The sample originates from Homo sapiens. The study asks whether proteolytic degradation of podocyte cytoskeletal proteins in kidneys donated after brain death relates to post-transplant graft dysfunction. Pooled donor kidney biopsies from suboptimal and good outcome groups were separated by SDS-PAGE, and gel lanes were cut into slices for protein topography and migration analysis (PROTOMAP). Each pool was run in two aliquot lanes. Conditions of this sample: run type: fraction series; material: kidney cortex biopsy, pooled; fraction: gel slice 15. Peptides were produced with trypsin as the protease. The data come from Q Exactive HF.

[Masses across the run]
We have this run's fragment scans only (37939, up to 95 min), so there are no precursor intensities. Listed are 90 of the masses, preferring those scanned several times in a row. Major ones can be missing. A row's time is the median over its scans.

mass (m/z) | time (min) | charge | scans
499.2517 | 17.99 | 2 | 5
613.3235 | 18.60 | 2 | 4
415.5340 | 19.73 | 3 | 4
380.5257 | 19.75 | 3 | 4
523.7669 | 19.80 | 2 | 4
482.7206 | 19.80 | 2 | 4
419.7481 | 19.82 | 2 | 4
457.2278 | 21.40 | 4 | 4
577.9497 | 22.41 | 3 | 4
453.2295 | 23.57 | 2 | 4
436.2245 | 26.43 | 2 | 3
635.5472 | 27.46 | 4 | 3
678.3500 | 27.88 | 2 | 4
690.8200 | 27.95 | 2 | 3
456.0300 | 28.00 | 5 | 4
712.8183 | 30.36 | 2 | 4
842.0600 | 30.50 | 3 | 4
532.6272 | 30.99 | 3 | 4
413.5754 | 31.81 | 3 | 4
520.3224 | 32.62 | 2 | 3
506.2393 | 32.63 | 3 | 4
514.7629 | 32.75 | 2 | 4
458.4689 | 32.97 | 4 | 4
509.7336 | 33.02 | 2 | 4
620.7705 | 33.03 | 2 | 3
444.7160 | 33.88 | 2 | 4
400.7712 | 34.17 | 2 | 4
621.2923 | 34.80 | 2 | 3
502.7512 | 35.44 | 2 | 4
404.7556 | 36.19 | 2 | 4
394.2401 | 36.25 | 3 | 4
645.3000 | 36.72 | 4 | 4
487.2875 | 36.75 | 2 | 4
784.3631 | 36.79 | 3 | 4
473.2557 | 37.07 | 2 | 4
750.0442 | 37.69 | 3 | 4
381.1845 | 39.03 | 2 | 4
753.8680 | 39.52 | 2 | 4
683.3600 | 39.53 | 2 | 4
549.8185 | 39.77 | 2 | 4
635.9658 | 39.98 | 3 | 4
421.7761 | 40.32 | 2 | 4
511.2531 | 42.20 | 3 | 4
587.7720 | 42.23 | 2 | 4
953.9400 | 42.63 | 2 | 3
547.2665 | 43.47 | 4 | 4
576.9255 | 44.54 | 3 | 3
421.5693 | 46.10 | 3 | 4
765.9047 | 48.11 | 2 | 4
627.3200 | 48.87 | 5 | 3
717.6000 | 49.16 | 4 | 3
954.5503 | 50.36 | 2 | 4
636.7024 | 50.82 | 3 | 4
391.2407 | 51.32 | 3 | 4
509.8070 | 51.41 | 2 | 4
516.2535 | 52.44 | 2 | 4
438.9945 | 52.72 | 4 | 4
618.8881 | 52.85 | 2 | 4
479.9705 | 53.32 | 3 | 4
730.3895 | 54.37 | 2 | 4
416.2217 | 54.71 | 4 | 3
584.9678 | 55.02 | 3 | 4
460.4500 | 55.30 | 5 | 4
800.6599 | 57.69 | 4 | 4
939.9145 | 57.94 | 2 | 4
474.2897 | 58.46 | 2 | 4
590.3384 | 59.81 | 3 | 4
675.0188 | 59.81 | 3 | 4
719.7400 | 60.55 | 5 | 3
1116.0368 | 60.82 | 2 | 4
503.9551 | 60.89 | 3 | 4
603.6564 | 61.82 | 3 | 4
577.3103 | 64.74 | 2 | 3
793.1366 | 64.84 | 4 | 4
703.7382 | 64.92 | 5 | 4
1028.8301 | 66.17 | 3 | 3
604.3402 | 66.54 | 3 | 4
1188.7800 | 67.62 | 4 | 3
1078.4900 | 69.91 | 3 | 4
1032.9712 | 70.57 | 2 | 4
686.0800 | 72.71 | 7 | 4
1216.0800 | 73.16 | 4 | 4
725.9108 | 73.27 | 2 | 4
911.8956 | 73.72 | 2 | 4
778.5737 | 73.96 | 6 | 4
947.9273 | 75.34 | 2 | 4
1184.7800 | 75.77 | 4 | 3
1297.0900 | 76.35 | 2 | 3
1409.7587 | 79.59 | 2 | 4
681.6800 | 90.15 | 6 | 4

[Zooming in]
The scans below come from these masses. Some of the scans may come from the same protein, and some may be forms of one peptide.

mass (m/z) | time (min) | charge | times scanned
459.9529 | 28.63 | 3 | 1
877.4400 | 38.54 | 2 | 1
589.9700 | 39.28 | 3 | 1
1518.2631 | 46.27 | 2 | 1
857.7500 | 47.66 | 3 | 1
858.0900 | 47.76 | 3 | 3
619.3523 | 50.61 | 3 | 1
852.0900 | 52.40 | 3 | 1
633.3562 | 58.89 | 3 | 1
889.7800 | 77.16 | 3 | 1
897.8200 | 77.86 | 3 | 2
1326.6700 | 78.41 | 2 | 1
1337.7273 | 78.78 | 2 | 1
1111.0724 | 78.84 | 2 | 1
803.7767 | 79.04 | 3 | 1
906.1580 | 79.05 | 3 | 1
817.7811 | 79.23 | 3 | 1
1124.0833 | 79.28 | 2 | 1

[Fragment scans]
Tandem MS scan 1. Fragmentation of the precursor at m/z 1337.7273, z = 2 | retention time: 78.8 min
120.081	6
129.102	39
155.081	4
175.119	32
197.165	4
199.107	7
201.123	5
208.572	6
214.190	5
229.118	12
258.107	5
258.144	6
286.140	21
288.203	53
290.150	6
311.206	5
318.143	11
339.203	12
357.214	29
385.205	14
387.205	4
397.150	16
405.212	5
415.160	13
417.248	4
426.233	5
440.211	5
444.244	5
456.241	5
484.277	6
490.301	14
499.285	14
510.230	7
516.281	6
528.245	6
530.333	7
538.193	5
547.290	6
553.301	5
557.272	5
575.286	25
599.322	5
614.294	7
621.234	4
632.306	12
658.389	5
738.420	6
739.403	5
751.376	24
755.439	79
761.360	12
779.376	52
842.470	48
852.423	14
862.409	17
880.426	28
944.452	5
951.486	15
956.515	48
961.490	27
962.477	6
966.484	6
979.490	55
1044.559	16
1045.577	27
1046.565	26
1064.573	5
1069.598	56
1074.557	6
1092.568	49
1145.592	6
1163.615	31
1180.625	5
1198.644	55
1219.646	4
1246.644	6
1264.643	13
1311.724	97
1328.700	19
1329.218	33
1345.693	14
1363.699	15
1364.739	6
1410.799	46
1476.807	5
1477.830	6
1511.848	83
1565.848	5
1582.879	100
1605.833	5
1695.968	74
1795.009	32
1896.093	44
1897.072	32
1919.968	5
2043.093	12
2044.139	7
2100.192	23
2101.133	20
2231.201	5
Matched peaks: y1 +R = 175.12; y2 +L = 288.20; y3 +E = 417.25; y4 +I = 530.33; y6 +GA = 658.39; y7 +P = 755.44; y8 +S = 842.47; y9 +N = 956.52; y10 +L = 1069.60; y11 +E = 1198.64; y12 +L = 1311.72; y13 +V = 1410.80; y14 +T = 1511.85; y15 +A = 1582.88; y16 +L = 1695.97; y17 +V = 1795.01; y18 +T = 1896.09; y20 +GF = 2100.19; y21 +M = 2231.20; b3 +KLD = 357.21; b4 +S = 444.24; b5 +M = 575.29; b6 +G = 632.31; b7 +F = 779.38; b8 +T = 880.43; b9 +V = 979.49; b10 +L = 1092.57; b11 +A = 1163.62; b12 +T = 1264.64; b14 +VL = 1476.81; b15 +E = 1605.83; y7-NH3 = 738.42; y11-H2O = 1180.63; y15-NH3 = 1565.85; b3-H2O = 339.20; b4-H2O = 426.23; b5-H2O = 557.27; b6-H2O = 614.29; b7-H2O = 761.36; b8-H2O = 862.41; b9-H2O = 961.49; b9-NH3 = 962.48; b10-H2O = 1074.56; b11-H2O = 1145.59; b12-H2O = 1246.64; b13-H2O = 1345.69; b21-NH3^2 = 1064.57; a2 = 214.19; a5 = 547.29; a7 = 751.38; a8 = 852.42; precursor-H2O^2 = 1328.70; precursor-NH3^2 = 1329.22; PG internal = 155.08; TV internal = 201.12; LD internal = 229.12; GFTV internal = 405.21; imm. F = 120.08
Proposed peptides: {"KLDSMGFTVLATVLELNSPGAIELR": "firm"}

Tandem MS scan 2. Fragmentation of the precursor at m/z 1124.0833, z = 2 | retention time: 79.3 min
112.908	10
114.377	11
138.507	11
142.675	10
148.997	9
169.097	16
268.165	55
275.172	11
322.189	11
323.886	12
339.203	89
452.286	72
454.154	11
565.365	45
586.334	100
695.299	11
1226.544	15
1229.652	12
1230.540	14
Matched peaks: y5 = 586.33; b2 +[Delta:H(2)C(2)]-AA = 169.10; b3 +V = 268.17; b4 +A = 339.20; b5 +L = 452.29; b6 +L = 565.37
Proposed peptides: {"[Delta:H(2)C(2)]-AAVALLMDTFSC[Carbamidomethyl]ELLPWGVK": "tentative"}

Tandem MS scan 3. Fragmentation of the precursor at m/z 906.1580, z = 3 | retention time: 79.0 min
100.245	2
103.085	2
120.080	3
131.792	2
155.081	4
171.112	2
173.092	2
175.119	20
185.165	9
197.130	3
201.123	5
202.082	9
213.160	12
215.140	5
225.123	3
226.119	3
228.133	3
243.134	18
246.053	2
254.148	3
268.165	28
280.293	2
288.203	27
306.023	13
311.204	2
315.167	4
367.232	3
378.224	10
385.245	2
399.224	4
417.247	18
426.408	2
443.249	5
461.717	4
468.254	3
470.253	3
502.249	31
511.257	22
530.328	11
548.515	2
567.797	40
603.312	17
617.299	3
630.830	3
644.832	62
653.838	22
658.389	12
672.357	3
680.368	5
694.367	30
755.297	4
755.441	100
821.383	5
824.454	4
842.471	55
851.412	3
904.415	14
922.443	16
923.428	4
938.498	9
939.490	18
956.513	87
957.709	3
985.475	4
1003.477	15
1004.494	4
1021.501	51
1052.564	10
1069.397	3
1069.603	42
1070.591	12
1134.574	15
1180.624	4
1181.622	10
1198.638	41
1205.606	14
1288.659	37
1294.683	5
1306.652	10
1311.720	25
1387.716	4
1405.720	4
Compared with scan 1, this peptide measures about 42.01 Da heavier. Recurring here: scan 1's y4, y6, y7, y8, y9, y10, y11 and y12. Shifted by that mass: scan 1's b3 to 399.22, b5 to 617.30, b7 to 821.38, b8 to 922.44, b9 to 1021.50.
Matched peaks: y1 +R = 175.12; y2 +L = 288.20; y3 +E = 417.25; y4 +I = 530.33; y6 +GA = 658.39; y7 +P = 755.44; y7^2 = 378.22; y8 +S = 842.47; y9 +N = 956.51; y10 +L = 1069.60; y11 +E = 1198.64; y12 +L = 1311.72; b1 +[Acetyl]-K = 171.11; b3 +LD = 399.22; b5 +SM = 617.30; b7 +GF = 821.38; b8 +T = 922.44; b8^2 = 461.72; b9 +V = 1021.50; b9^2 = 511.26; b10 +L = 1134.57; b10^2 = 567.80; b11 +A = 1205.61; b11^2 = 603.31; b12 +T = 1306.65; b12^2 = 653.84; b13 +V = 1405.72; y8-H2O = 824.45; y9-H2O = 938.50; y9-NH3 = 939.49; y9-NH3^2 = 470.25; y10-NH3 = 1052.56; y11-H2O = 1180.62; y11-NH3 = 1181.62; y12-NH3 = 1294.68; b8-H2O = 904.42; b9-H2O = 1003.48; b9-H2O^2 = 502.25; b12-H2O = 1288.66; b12-H2O^2 = 644.83; b13-H2O = 1387.72; b13-H2O^2 = 694.37; PG internal = 155.08; AT internal = 173.09; VL-CO internal = 185.17; TV internal = 201.12; NS internal = 202.08; VL internal = 213.16; LE-CO internal = 215.14; LE-H2O internal = 225.12; PGA internal = 226.12; LN internal = 228.13; LE internal = 243.13; LNS internal = 315.17; TVLA internal = 385.25; TVLE internal = 443.25; imm. F = 120.08
Proposed peptides: {"[Acetyl]-KLDSMGFTVLATVLELNSPGAIELR": "good"}

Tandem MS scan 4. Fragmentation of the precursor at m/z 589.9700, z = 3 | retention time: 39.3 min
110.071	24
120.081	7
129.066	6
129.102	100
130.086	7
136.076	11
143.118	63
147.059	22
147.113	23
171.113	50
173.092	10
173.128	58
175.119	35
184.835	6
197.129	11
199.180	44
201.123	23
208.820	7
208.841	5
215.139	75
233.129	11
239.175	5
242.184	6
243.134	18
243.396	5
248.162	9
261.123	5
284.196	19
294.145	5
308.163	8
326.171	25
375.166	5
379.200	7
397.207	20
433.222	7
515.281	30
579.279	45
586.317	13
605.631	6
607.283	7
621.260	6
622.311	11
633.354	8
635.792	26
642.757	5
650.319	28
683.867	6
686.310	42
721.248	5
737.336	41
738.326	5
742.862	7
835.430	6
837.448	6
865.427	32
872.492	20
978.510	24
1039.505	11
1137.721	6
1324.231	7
Matched peaks: y1 +K = 147.11; y6 = 633.35; y8 +GF = 837.45; y10 +DS = 1039.51; y11^2 +C[Propionamide] = 607.28; y12^2 +G = 635.79; y13^2 +T = 686.31; y14^2 +I = 742.86; b2 +AV = 171.11; b3 +L = 284.20; y1-H2O = 129.10; y1-NH3 = 130.09; y2-NH3 = 201.12; a2 = 143.12; imm. F = 120.08
Proposed peptides: {"AVLITGC[Propionamide]DSGFGKETAK": "good"}

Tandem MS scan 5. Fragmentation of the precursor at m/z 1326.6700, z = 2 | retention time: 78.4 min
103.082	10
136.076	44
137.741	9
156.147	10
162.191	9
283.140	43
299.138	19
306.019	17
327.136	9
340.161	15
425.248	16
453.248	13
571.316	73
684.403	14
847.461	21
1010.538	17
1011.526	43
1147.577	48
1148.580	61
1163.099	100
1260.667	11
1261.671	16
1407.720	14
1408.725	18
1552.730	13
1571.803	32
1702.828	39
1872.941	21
Matched peaks: y5 = 571.32; y6 +L = 684.40; y7 +Y = 847.46; y8 +Y = 1010.54; y9 +H = 1147.58; y10 +I = 1260.67; y11 +F = 1407.72; b2 +YY = 327.14; a2 = 299.14; PGQ internal = 283.14; PGQG internal = 340.16; imm. Y = 136.08; y9 13C = 1148.58; y10 13C = 1261.67; y11 13C = 1408.73
Proposed peptides: {"YYPGQGLGLMYFIHYYLPEGLR selected as M+2": "fair", "YYPGQ[Deamidated]GLGLMYFIHYYLPEGLR selected as M+1": "speculative"}
The 1 Da shift has two readings: isotope or deamidation.

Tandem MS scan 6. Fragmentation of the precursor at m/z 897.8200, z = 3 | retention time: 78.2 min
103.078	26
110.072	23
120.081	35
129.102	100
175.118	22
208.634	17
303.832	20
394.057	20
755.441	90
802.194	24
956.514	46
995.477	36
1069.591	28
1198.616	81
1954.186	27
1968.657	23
Matched peaks: y1 +R = 175.12; y7 = 755.44; y9 +NS = 956.51; y10 +L = 1069.59; b9 = 995.48; imm. F = 120.08
Proposed peptides: {"KLDSM[Oxidation]GFTVLATVLELNSPGAIELR selected as M+1": "tentative"}

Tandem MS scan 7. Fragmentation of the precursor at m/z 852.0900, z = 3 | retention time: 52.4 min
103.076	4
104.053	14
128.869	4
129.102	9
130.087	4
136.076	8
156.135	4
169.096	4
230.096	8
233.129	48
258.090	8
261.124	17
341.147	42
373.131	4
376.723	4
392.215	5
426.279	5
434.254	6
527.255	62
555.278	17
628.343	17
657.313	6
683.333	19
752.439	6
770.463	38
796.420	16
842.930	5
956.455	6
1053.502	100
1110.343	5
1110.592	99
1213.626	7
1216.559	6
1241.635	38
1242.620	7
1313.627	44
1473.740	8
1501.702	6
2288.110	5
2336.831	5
Matched peaks: y4 = 392.22; y5 +Y = 555.28; y7 +GA = 683.33; y8 +L = 796.42; y9 +C[Carbamidomethyl] = 956.46; y10 +P = 1053.50; y10^2 = 527.26; y11 +Y = 1216.56; y12 +P = 1313.63; y12^2 = 657.31; b4 = 426.28; b8 = 770.46; b9^2 +P = 434.25; b12 +AGD = 1110.59; b13 +M = 1241.64; y1-H2O = 129.10; y1-NH3 = 130.09; b8-H2O = 752.44; b8-H2O^2 = 376.72; PA internal = 169.10; PC[Carbamidomethyl]-CO internal = 230.10; PY-CO internal = 233.13; PC[Carbamidomethyl] internal = 258.09; PY internal = 261.12; PAGD internal = 341.15; imm. M = 104.05; imm. Y = 136.08
Proposed peptides: {"GRIVTVGSPAGDMPYPC[Carbamidomethyl]LGAYGTSK": "firm"}

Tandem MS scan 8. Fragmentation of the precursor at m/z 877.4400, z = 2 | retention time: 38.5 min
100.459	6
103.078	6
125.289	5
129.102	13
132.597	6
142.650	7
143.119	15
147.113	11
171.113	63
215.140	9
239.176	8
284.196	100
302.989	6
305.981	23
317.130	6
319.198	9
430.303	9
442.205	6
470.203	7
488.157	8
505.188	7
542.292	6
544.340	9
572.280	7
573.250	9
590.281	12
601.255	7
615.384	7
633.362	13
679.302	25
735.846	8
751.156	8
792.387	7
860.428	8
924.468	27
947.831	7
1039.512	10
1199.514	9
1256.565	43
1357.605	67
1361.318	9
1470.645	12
Against scan 4, the neutral mass is about 14.02 Da lighter. Recurring here: that scan's b2, b3, y1, y6 and y10. Shifted by that mass, divided by the ion's charge: that scan's y13^2 to 679.30, y14^2 to 735.85.
Matched peaks: y1 +K = 147.11; y3 +TA = 319.20; y6 +GKE = 633.36; y9 +SGF = 924.47; y10 +D = 1039.51; y11 +C[Carbamidomethyl] = 1199.51; y12 +G = 1256.57; y13 +T = 1357.61; y13^2 = 679.30; y14^2 +I = 735.85; y15^2 +L = 792.39; b2 +AV = 171.11; b3 +L = 284.20; y1-H2O = 129.10; a2 = 143.12; IT internal = 215.14
Proposed peptides: {"AVLITGC[Carbamidomethyl]DSGFGKETAK": "firm"}

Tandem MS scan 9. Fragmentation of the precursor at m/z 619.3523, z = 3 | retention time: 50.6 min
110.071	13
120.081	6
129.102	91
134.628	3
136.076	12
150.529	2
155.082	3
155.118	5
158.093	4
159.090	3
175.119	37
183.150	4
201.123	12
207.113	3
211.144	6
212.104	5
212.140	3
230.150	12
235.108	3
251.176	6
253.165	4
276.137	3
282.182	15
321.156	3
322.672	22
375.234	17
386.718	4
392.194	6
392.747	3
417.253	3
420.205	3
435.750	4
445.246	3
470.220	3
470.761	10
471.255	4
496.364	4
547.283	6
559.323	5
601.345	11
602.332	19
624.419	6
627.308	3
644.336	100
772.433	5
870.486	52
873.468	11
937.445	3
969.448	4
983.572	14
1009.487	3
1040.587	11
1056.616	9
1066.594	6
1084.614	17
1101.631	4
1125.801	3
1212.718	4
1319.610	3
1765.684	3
Matched peaks: y1 +R = 175.12; y3 +IS = 375.23; y5 +GD = 547.28; y6 +P = 644.34; y6^2 = 322.67; y7 +K = 772.43; y7^2 = 386.72; b4 = 496.36; b5 +Q = 624.42; b7 +MD = 870.49; b7^2 = 435.75; b8 +L = 983.57; b9 +T = 1084.61; b10 +K = 1212.72; y1-NH3 = 158.09; y6-NH3 = 627.31; b2-NH3 = 253.17; PG internal = 155.08; IS internal = 201.12; TK-H2O internal = 212.14; TK internal = 230.15
Proposed peptides: {"LRLLQMDLTKPGDISR": "firm"}

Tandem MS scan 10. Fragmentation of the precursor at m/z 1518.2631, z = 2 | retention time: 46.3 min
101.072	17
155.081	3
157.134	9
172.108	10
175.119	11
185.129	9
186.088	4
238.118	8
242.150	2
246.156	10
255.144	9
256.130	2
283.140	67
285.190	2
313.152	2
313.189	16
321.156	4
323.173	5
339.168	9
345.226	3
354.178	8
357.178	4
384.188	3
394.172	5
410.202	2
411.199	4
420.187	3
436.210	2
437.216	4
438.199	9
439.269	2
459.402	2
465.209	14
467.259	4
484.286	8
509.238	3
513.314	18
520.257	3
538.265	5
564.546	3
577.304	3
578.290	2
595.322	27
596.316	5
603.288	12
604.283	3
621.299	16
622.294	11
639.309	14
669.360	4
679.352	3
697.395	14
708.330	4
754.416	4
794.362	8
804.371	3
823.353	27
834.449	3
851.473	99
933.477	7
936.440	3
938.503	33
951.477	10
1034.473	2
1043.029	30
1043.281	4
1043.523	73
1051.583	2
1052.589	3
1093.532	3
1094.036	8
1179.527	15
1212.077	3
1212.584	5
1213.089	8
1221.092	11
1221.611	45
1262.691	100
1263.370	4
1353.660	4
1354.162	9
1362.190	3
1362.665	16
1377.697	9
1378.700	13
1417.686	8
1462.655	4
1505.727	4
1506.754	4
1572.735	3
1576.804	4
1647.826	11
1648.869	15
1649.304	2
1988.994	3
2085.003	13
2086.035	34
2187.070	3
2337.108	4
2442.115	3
Matched peaks: y1 +R = 175.12; y2 +A = 246.16; y3 +V = 345.23; y5 +PA = 513.31; y7 +PS = 697.40; y8 +G = 754.42; y9 +P = 851.47; y10 +S = 938.50; y11 +L = 1051.58; y13 +PN = 1262.69; y14 +D = 1377.70; y16 +AQ = 1576.80; y17 +A = 1647.83; y21 = 2085.00; y21^2 = 1043.03; y22^2 +T = 1093.53; y25^2 +PGT = 1221.09; y28^2 +PGQ = 1362.19; b2 +AL = 185.13; b3 +Q = 313.19; b5 +PG = 467.26; b6 +Q = 595.32; b10 = 951.48; y9-NH3 = 834.45; y25-H2O^2 = 1212.08; y25-NH3^2 = 1212.58; y28-NH3^2 = 1353.66; y29-NH3^2 = 1417.69; b6-H2O = 577.30; b6-NH3 = 578.29; b10-H2O = 933.48; a2 = 157.13; a3 = 285.19; a5 = 439.27; PG internal = 155.08; GQ internal = 186.09; PGT-H2O internal = 238.12; LQ internal = 242.15; PGT internal = 256.13; QPG internal = 283.14; PPQ internal = 323.17; SPGP internal = 339.17; PGTT internal = 357.18; QPGT internal = 384.19; QPGQ internal = 411.20; PGQPG internal = 437.22; PPQD internal = 438.20; PPQDA internal = 509.24; imm. Q = 101.07; y21^2 13C = 1043.52; y25-NH3^2 13C = 1213.09; y28-NH3^2 13C = 1354.16; y14 13C = 1378.70
Proposed peptides: {"ALQPGQPGTTPPQDAAQDPNLSPGPSPAVAR": "firm"}

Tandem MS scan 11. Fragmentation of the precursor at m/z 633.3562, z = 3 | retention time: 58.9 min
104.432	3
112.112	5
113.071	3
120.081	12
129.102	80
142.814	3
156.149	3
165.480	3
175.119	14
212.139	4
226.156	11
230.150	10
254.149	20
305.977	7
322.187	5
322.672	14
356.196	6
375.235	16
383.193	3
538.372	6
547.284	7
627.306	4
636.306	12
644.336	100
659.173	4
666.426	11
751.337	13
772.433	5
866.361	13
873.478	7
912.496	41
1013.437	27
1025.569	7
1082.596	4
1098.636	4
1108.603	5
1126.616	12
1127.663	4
Relative to scan 9, this peptide measures about 42.01 Da heavier. Shared peaks include scan 9's y1, y3, y5, y6, y6^2 and y7. Moved by the same mass: scan 9's b4 to 538.37, b5 to 666.43, b7 to 912.50, b8 to 1025.57, b9 to 1126.62.
Matched peaks: y1 +R = 175.12; y3 +IS = 375.24; y5 +GD = 547.28; y6 +P = 644.34; y6^2 = 322.67; y7 +K = 772.43; y8 +T = 873.48; b4 = 538.37; b5 +Q = 666.43; b7 +MD = 912.50; b8 +L = 1025.57; b9 +T = 1126.62; y6-NH3 = 627.31; b9-H2O = 1108.60; a9 = 1098.64; TK-H2O internal = 212.14; KP internal = 226.16; TK internal = 230.15; PGDI internal = 383.19
Proposed peptides: {"[Acetyl]-LRLLQMDLTKPGDISR": "fair"}

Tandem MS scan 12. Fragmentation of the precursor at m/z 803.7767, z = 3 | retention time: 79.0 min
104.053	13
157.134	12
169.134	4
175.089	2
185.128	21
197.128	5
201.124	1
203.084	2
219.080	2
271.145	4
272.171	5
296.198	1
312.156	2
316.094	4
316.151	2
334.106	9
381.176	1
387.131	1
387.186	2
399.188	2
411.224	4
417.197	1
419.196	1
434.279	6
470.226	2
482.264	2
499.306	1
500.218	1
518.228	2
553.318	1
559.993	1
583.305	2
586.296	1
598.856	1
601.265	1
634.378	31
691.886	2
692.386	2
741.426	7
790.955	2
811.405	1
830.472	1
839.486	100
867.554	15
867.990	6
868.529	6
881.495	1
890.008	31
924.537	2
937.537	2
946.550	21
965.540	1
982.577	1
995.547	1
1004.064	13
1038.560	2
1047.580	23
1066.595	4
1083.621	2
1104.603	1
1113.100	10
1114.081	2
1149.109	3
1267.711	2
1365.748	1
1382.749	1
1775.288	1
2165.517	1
Matched peaks: y2 +PR = 272.17; y4 +AR = 499.31; y8 = 867.55; y8^2 = 434.28; y9 +D = 982.58; y10 +T = 1083.62; y11^2 +I = 598.86; y12^2 +A = 634.38; y13^2 +D = 691.89; y14^2 +V = 741.43; y15^2 +V = 790.96; y16^2 +P = 839.49; y17^2 +T = 890.01; y18^2 +L = 946.55; y19^2 +D = 1004.06; y20^2 +S = 1047.58; y21^2 +M = 1113.10; b2 +LA = 185.13; b5 +MSD = 518.23; y5-NH3 = 553.32; y9-NH3 = 965.54; y10-NH3 = 1066.60; y13-NH3 = 1365.75; y16-H2O^2 = 830.47; y17-NH3^2 = 881.50; y18-H2O^2 = 937.54; y19-NH3^2 = 995.55; b5-H2O = 500.22; b8-H2O = 811.41; a2 = 157.13; PV-CO internal = 169.13; AM-CO internal = 175.09; PV internal = 197.13; AM internal = 203.08; MS internal = 219.08; PVV internal = 296.20; MSD-H2O internal = 316.09; SDL internal = 316.15; MSD internal = 334.11; PVVD internal = 411.22; SDLT internal = 417.20; PVVDA internal = 482.26; imm. M = 104.05; y13^2 13C = 692.39
Proposed peptides: {"LAMSDLTPVVDAITDALLAARPR": "firm"}

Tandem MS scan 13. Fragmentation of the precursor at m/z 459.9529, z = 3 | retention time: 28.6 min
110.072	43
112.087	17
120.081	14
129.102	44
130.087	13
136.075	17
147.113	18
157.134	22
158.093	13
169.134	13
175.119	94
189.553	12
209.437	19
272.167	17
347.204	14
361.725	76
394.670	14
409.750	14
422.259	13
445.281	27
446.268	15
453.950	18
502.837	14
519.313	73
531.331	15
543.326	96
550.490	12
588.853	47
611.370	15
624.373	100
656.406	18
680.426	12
Matched peaks: y1 +R = 175.12; y3 +AT = 347.20; y4 +V = 446.27; y5 +P = 543.33; y5^2 = 272.17; y6 +L = 656.41; y9^2 +PQR = 519.31; y11^3 +AR = 422.26; b6^2 = 361.73; y1-NH3 = 158.09; y10-NH3^2 = 588.85; y11-NH3^2 = 624.37; b7-NH3^2 = 409.75; a2 = 157.13; precursor-H2O^3 = 453.95; imm. R-NH3 = 112.09
Proposed peptides: {"LARPQRLPVATR": "firm"}

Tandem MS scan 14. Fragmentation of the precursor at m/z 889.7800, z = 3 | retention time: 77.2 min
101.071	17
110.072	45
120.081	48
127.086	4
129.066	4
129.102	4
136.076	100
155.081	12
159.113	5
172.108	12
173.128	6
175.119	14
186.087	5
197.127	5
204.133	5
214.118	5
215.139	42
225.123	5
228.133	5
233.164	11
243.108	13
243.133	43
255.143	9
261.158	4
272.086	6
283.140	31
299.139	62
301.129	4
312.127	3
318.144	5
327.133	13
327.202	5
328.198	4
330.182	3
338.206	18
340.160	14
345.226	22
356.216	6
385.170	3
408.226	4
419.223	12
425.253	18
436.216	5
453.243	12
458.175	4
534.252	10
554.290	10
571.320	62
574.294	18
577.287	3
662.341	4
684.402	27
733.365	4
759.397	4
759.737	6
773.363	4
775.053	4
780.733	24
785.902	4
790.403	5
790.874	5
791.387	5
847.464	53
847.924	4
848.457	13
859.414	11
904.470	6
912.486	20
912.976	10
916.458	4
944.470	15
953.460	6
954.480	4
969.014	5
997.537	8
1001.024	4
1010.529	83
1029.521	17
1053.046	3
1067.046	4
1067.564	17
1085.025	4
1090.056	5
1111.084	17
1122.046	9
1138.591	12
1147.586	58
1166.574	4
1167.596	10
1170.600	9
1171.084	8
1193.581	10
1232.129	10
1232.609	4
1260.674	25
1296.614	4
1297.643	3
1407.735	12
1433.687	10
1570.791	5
Matched peaks: y1 +R = 175.12; y3 +GL = 345.23; y5 +PE = 571.32; y6 +L = 684.40; y7 +Y = 847.46; y8 +Y = 1010.53; y9 +H = 1147.59; y9^2 = 574.29; y10 +I = 1260.67; y11 +F = 1407.74; y12 +Y = 1570.79; y12^2 = 785.90; y13^2 +M[Oxidation] = 859.41; y15^2 +GL = 944.47; y16^2 +L = 1001.02; y17^2 +G = 1029.52; y20^2 +PGQ = 1170.60; y20^3 = 780.73; b2 +YY = 327.13; y3-NH3 = 328.20; y5-NH3 = 554.29; y16-CH4SO^2 = 969.01; y18-NH3^2 = 1085.03; y20-CH4SO^2 = 1138.59; a2 = 299.14; PG-CO internal = 127.09; PG internal = 155.08; GQ internal = 186.09; GLG internal = 228.13; FI-CO internal = 233.16; GQG internal = 243.11; FI internal = 261.16; PGQ internal = 283.14; HY internal = 301.13; YPG internal = 318.14; PGQG internal = 340.16; PGQGL internal = 453.24; M[Oxidation]YF internal = 458.18; imm. Q = 101.07; imm. H = 110.07; imm. F = 120.08; imm. Y = 136.08
Proposed peptides: {"YYPGQGLGLM[Oxidation]YFIHYYLPEGLR selected as M+1": "good"}

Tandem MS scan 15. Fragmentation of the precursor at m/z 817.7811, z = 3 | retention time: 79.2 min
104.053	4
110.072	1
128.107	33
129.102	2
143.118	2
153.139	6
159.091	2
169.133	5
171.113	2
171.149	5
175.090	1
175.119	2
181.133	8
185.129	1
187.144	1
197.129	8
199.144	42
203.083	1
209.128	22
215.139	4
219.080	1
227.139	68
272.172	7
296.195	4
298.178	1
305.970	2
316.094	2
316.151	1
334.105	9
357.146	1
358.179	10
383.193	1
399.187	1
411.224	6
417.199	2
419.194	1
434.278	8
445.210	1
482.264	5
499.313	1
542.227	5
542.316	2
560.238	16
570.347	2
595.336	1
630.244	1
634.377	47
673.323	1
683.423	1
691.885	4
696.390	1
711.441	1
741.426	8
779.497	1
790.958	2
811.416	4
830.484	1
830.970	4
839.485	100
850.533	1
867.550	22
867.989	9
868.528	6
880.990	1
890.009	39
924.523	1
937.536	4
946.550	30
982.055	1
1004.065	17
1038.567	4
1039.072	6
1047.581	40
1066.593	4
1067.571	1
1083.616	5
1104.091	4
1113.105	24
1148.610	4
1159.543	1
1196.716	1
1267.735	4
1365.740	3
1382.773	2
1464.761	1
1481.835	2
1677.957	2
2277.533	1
Relative to scan 12, the neutral mass is about 42.01 Da heavier. Recurring here: scan 12's y14^2, y15^2, y16^2, y17^2, y18^2, y19^2, y20^2 and y21^2. Shifted by that mass: that scan's b2 to 227.14, b5 to 560.24.
Matched peaks: y1 +R = 175.12; y2 +P = 272.17; y4 +AR = 499.31; y5 +A = 570.35; y6 +L = 683.42; y8 +AL = 867.55; y8^2 = 434.28; y10 +TD = 1083.62; y10^2 = 542.32; y11 +I = 1196.72; y12 +A = 1267.74; y12^2 = 634.38; y13 +D = 1382.77; y13^2 = 691.89; y14 +V = 1481.84; y14^2 = 741.43; y15^2 +V = 790.96; y16 +P = 1677.96; y16^2 = 839.49; y17^2 +T = 890.01; y18^2 +L = 946.55; y19^2 +D = 1004.07; y20^2 +S = 1047.58; y21^2 +M = 1113.11; y22^2 +A = 1148.61; b2 +[Acetyl]-LA = 227.14; b3 +M = 358.18; b4 +S = 445.21; b5 +D = 560.24; b6 +L = 673.32; y8-NH3 = 850.53; y10-NH3 = 1066.59; y13-NH3 = 1365.74; y16-H2O^2 = 830.48; y16-NH3^2 = 830.97; y18-H2O^2 = 937.54; y20-H2O^2 = 1038.57; y20-NH3^2 = 1039.07; y21-H2O^2 = 1104.09; b2-H2O = 209.13; b5-H2O = 542.23; a1 = 128.11; a2 = 199.14; PV-CO internal = 169.13; AM-CO internal = 175.09; AI internal = 185.13; LT-CO internal = 187.14; PV internal = 197.13; AM internal = 203.08; LT internal = 215.14; MS internal = 219.08; PVV internal = 296.20; TPV internal = 298.18; MSD-H2O internal = 316.09; SDL internal = 316.15; MSD internal = 334.11; PVVD internal = 411.22; SDLT internal = 417.20; PVVDA internal = 482.26; imm. M = 104.05
Proposed peptides: {"[Acetyl]-LAMSDLTPVVDAITDALLAARPR": "good"}

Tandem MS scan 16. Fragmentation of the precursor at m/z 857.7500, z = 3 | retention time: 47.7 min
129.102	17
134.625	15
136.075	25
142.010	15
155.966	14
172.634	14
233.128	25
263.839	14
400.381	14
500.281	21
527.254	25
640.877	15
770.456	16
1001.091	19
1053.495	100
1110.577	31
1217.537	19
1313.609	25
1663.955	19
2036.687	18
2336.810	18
Matched peaks: y10 = 1053.50; y10^2 = 527.25; y12 +PY = 1313.61; b8 = 770.46; b12 = 1110.58; y1-H2O = 129.10; imm. Y = 136.08
Proposed peptides: {"GRIVTVGSPAGDM[Oxidation]PYPC[Carbamidomethyl]LGAYGTSK selected as M+1": "tentative"}

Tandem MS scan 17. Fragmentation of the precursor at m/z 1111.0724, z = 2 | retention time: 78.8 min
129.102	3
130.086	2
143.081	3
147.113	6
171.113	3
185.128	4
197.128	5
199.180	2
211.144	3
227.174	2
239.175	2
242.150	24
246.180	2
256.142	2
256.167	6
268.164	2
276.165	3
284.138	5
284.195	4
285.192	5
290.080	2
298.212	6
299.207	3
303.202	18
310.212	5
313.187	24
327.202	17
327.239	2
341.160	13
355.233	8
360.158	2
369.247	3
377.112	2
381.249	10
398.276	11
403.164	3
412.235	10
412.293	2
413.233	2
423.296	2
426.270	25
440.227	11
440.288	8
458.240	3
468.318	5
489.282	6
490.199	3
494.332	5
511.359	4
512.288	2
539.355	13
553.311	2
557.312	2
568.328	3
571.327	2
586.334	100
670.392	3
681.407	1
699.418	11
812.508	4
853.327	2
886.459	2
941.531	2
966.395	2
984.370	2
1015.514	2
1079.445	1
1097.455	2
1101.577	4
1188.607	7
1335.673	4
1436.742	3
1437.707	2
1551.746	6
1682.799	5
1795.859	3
Matched peaks: y1 +K = 147.11; y2 +V = 246.18; y3 +G = 303.20; y4 +W = 489.28; y5 +P = 586.33; y6 +L = 699.42; y7 +L = 812.51; y9 +C[Carbamidomethyl]E = 1101.58; y10 +S = 1188.61; y11 +F = 1335.67; y13 +DT = 1551.75; y14 +M = 1682.80; y15 +L = 1795.86; b2 +AA = 143.08; b3 +V = 242.15; b4 +A = 313.19; b5 +L = 426.27; b6 +L = 539.36; b7 +M = 670.39; y1-H2O = 129.10; y1-NH3 = 130.09; y3-H2O = 285.19; a5 = 398.28; a6 = 511.36; AV internal = 171.11; AL internal = 185.13; LL-CO internal = 199.18; LP internal = 211.14; LL internal = 227.17; PW-CO internal = 256.14; PW internal = 284.14; VAL internal = 284.20; C[Carbamidomethyl]E internal = 290.08; ALL internal = 298.21; PWG internal = 341.16; AVAL internal = 355.23; LMD internal = 360.16; SC[Carbamidomethyl]E internal = 377.11; C[Carbamidomethyl]EL internal = 403.16; PWGV internal = 440.23; SC[Carbamidomethyl]EL internal = 490.20
Proposed peptides: {"AAVALLMDTFSC[Carbamidomethyl]ELLPWGVK": "firm"}

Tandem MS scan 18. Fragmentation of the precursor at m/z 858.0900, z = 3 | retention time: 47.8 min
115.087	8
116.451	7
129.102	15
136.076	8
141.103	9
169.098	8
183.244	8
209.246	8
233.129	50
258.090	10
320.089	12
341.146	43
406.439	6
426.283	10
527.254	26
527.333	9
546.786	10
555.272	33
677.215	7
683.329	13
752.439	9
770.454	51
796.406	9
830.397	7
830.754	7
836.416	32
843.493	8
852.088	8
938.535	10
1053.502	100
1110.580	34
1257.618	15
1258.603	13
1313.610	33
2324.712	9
Matched peaks: y5 = 555.27; y7 +GA = 683.33; y8 +L = 796.41; y10 +PC[Carbamidomethyl] = 1053.50; y10^2 = 527.25; y12 +PY = 1313.61; b4 = 426.28; b5 +T = 527.33; b8 +VGS = 770.45; b10 +PA = 938.54; b12 +GD = 1110.58; b13 +M[Oxidation] = 1257.62; y1-H2O = 129.10; b8-H2O = 752.44; b12-H2O^2 = 546.79; PC[Carbamidomethyl] internal = 258.09; GDM[Oxidation] internal = 320.09; PAGD internal = 341.15; imm. Y = 136.08
Proposed peptides: {"GRIVTVGSPAGDM[Oxidation]PYPC[Carbamidomethyl]LGAYGTSK selected as M+2": "good"}

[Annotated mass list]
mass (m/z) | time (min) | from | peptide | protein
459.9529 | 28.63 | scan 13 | LARPQRLPVATR | HSD11B2
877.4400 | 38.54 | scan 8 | AVLITGC[Carbamidomethyl]DSGFGKETAK | HSD11B2
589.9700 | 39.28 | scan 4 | AVLITGC[Propionamide]DSGFGKETAK | HSD11B2
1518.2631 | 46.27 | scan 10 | ALQPGQPGTTPPQDAAQDPNLSPGPSPAVAR | HSD11B2
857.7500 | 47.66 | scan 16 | GRIVTVGSPAGDM[Oxidation]PYPC[Carbamidomethyl]LGAYGTSK selected as M+1 (uncertain) | HSD11B2, if the peptide is right
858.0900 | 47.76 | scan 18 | GRIVTVGSPAGDM[Oxidation]PYPC[Carbamidomethyl]LGAYGTSK selected as M+2 | HSD11B2
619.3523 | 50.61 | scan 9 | LRLLQMDLTKPGDISR | HSD11B2
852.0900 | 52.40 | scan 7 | GRIVTVGSPAGDMPYPC[Carbamidomethyl]LGAYGTSK | HSD11B2
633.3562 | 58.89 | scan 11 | [Acetyl]-LRLLQMDLTKPGDISR (uncertain) | HSD11B2, if the peptide is right
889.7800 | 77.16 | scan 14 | YYPGQGLGLM[Oxidation]YFIHYYLPEGLR selected as M+1 | HSD11B2
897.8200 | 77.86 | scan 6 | KLDSM[Oxidation]GFTVLATVLELNSPGAIELR selected as M+1 (uncertain) | HSD11B2, if the peptide is right
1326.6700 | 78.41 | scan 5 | YYPGQGLGLMYFIHYYLPEGLR selected as M+2 (uncertain) | HSD11B2
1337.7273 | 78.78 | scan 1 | KLDSMGFTVLATVLELNSPGAIELR | HSD11B2
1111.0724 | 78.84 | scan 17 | AAVALLMDTFSC[Carbamidomethyl]ELLPWGVK | HSD11B2
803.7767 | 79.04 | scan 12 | LAMSDLTPVVDAITDALLAARPR | HSD11B2
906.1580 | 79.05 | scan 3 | [Acetyl]-KLDSMGFTVLATVLELNSPGAIELR | HSD11B2
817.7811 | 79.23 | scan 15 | [Acetyl]-LAMSDLTPVVDAITDALLAARPR | HSD11B2
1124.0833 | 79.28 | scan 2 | [Delta:H(2)C(2)]-AAVALLMDTFSC[Carbamidomethyl]ELLPWGVK (only a guess) | HSD11B2, if the peptide is right

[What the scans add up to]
- Scans 1, 3, 4, 5, 7, 8, 9, 10, 12, 13, 14, 15, 17 and 18: 9 peptides of 11-beta-hydroxysteroid dehydrogenase type 2 (HSD11B2, P80365). These scans cover residues 72-125, 132-147, 212-256, 313-335, 338-359 and 375-405 of its 405 residues. Scans 2, 6, 11 and 16 may belong here too.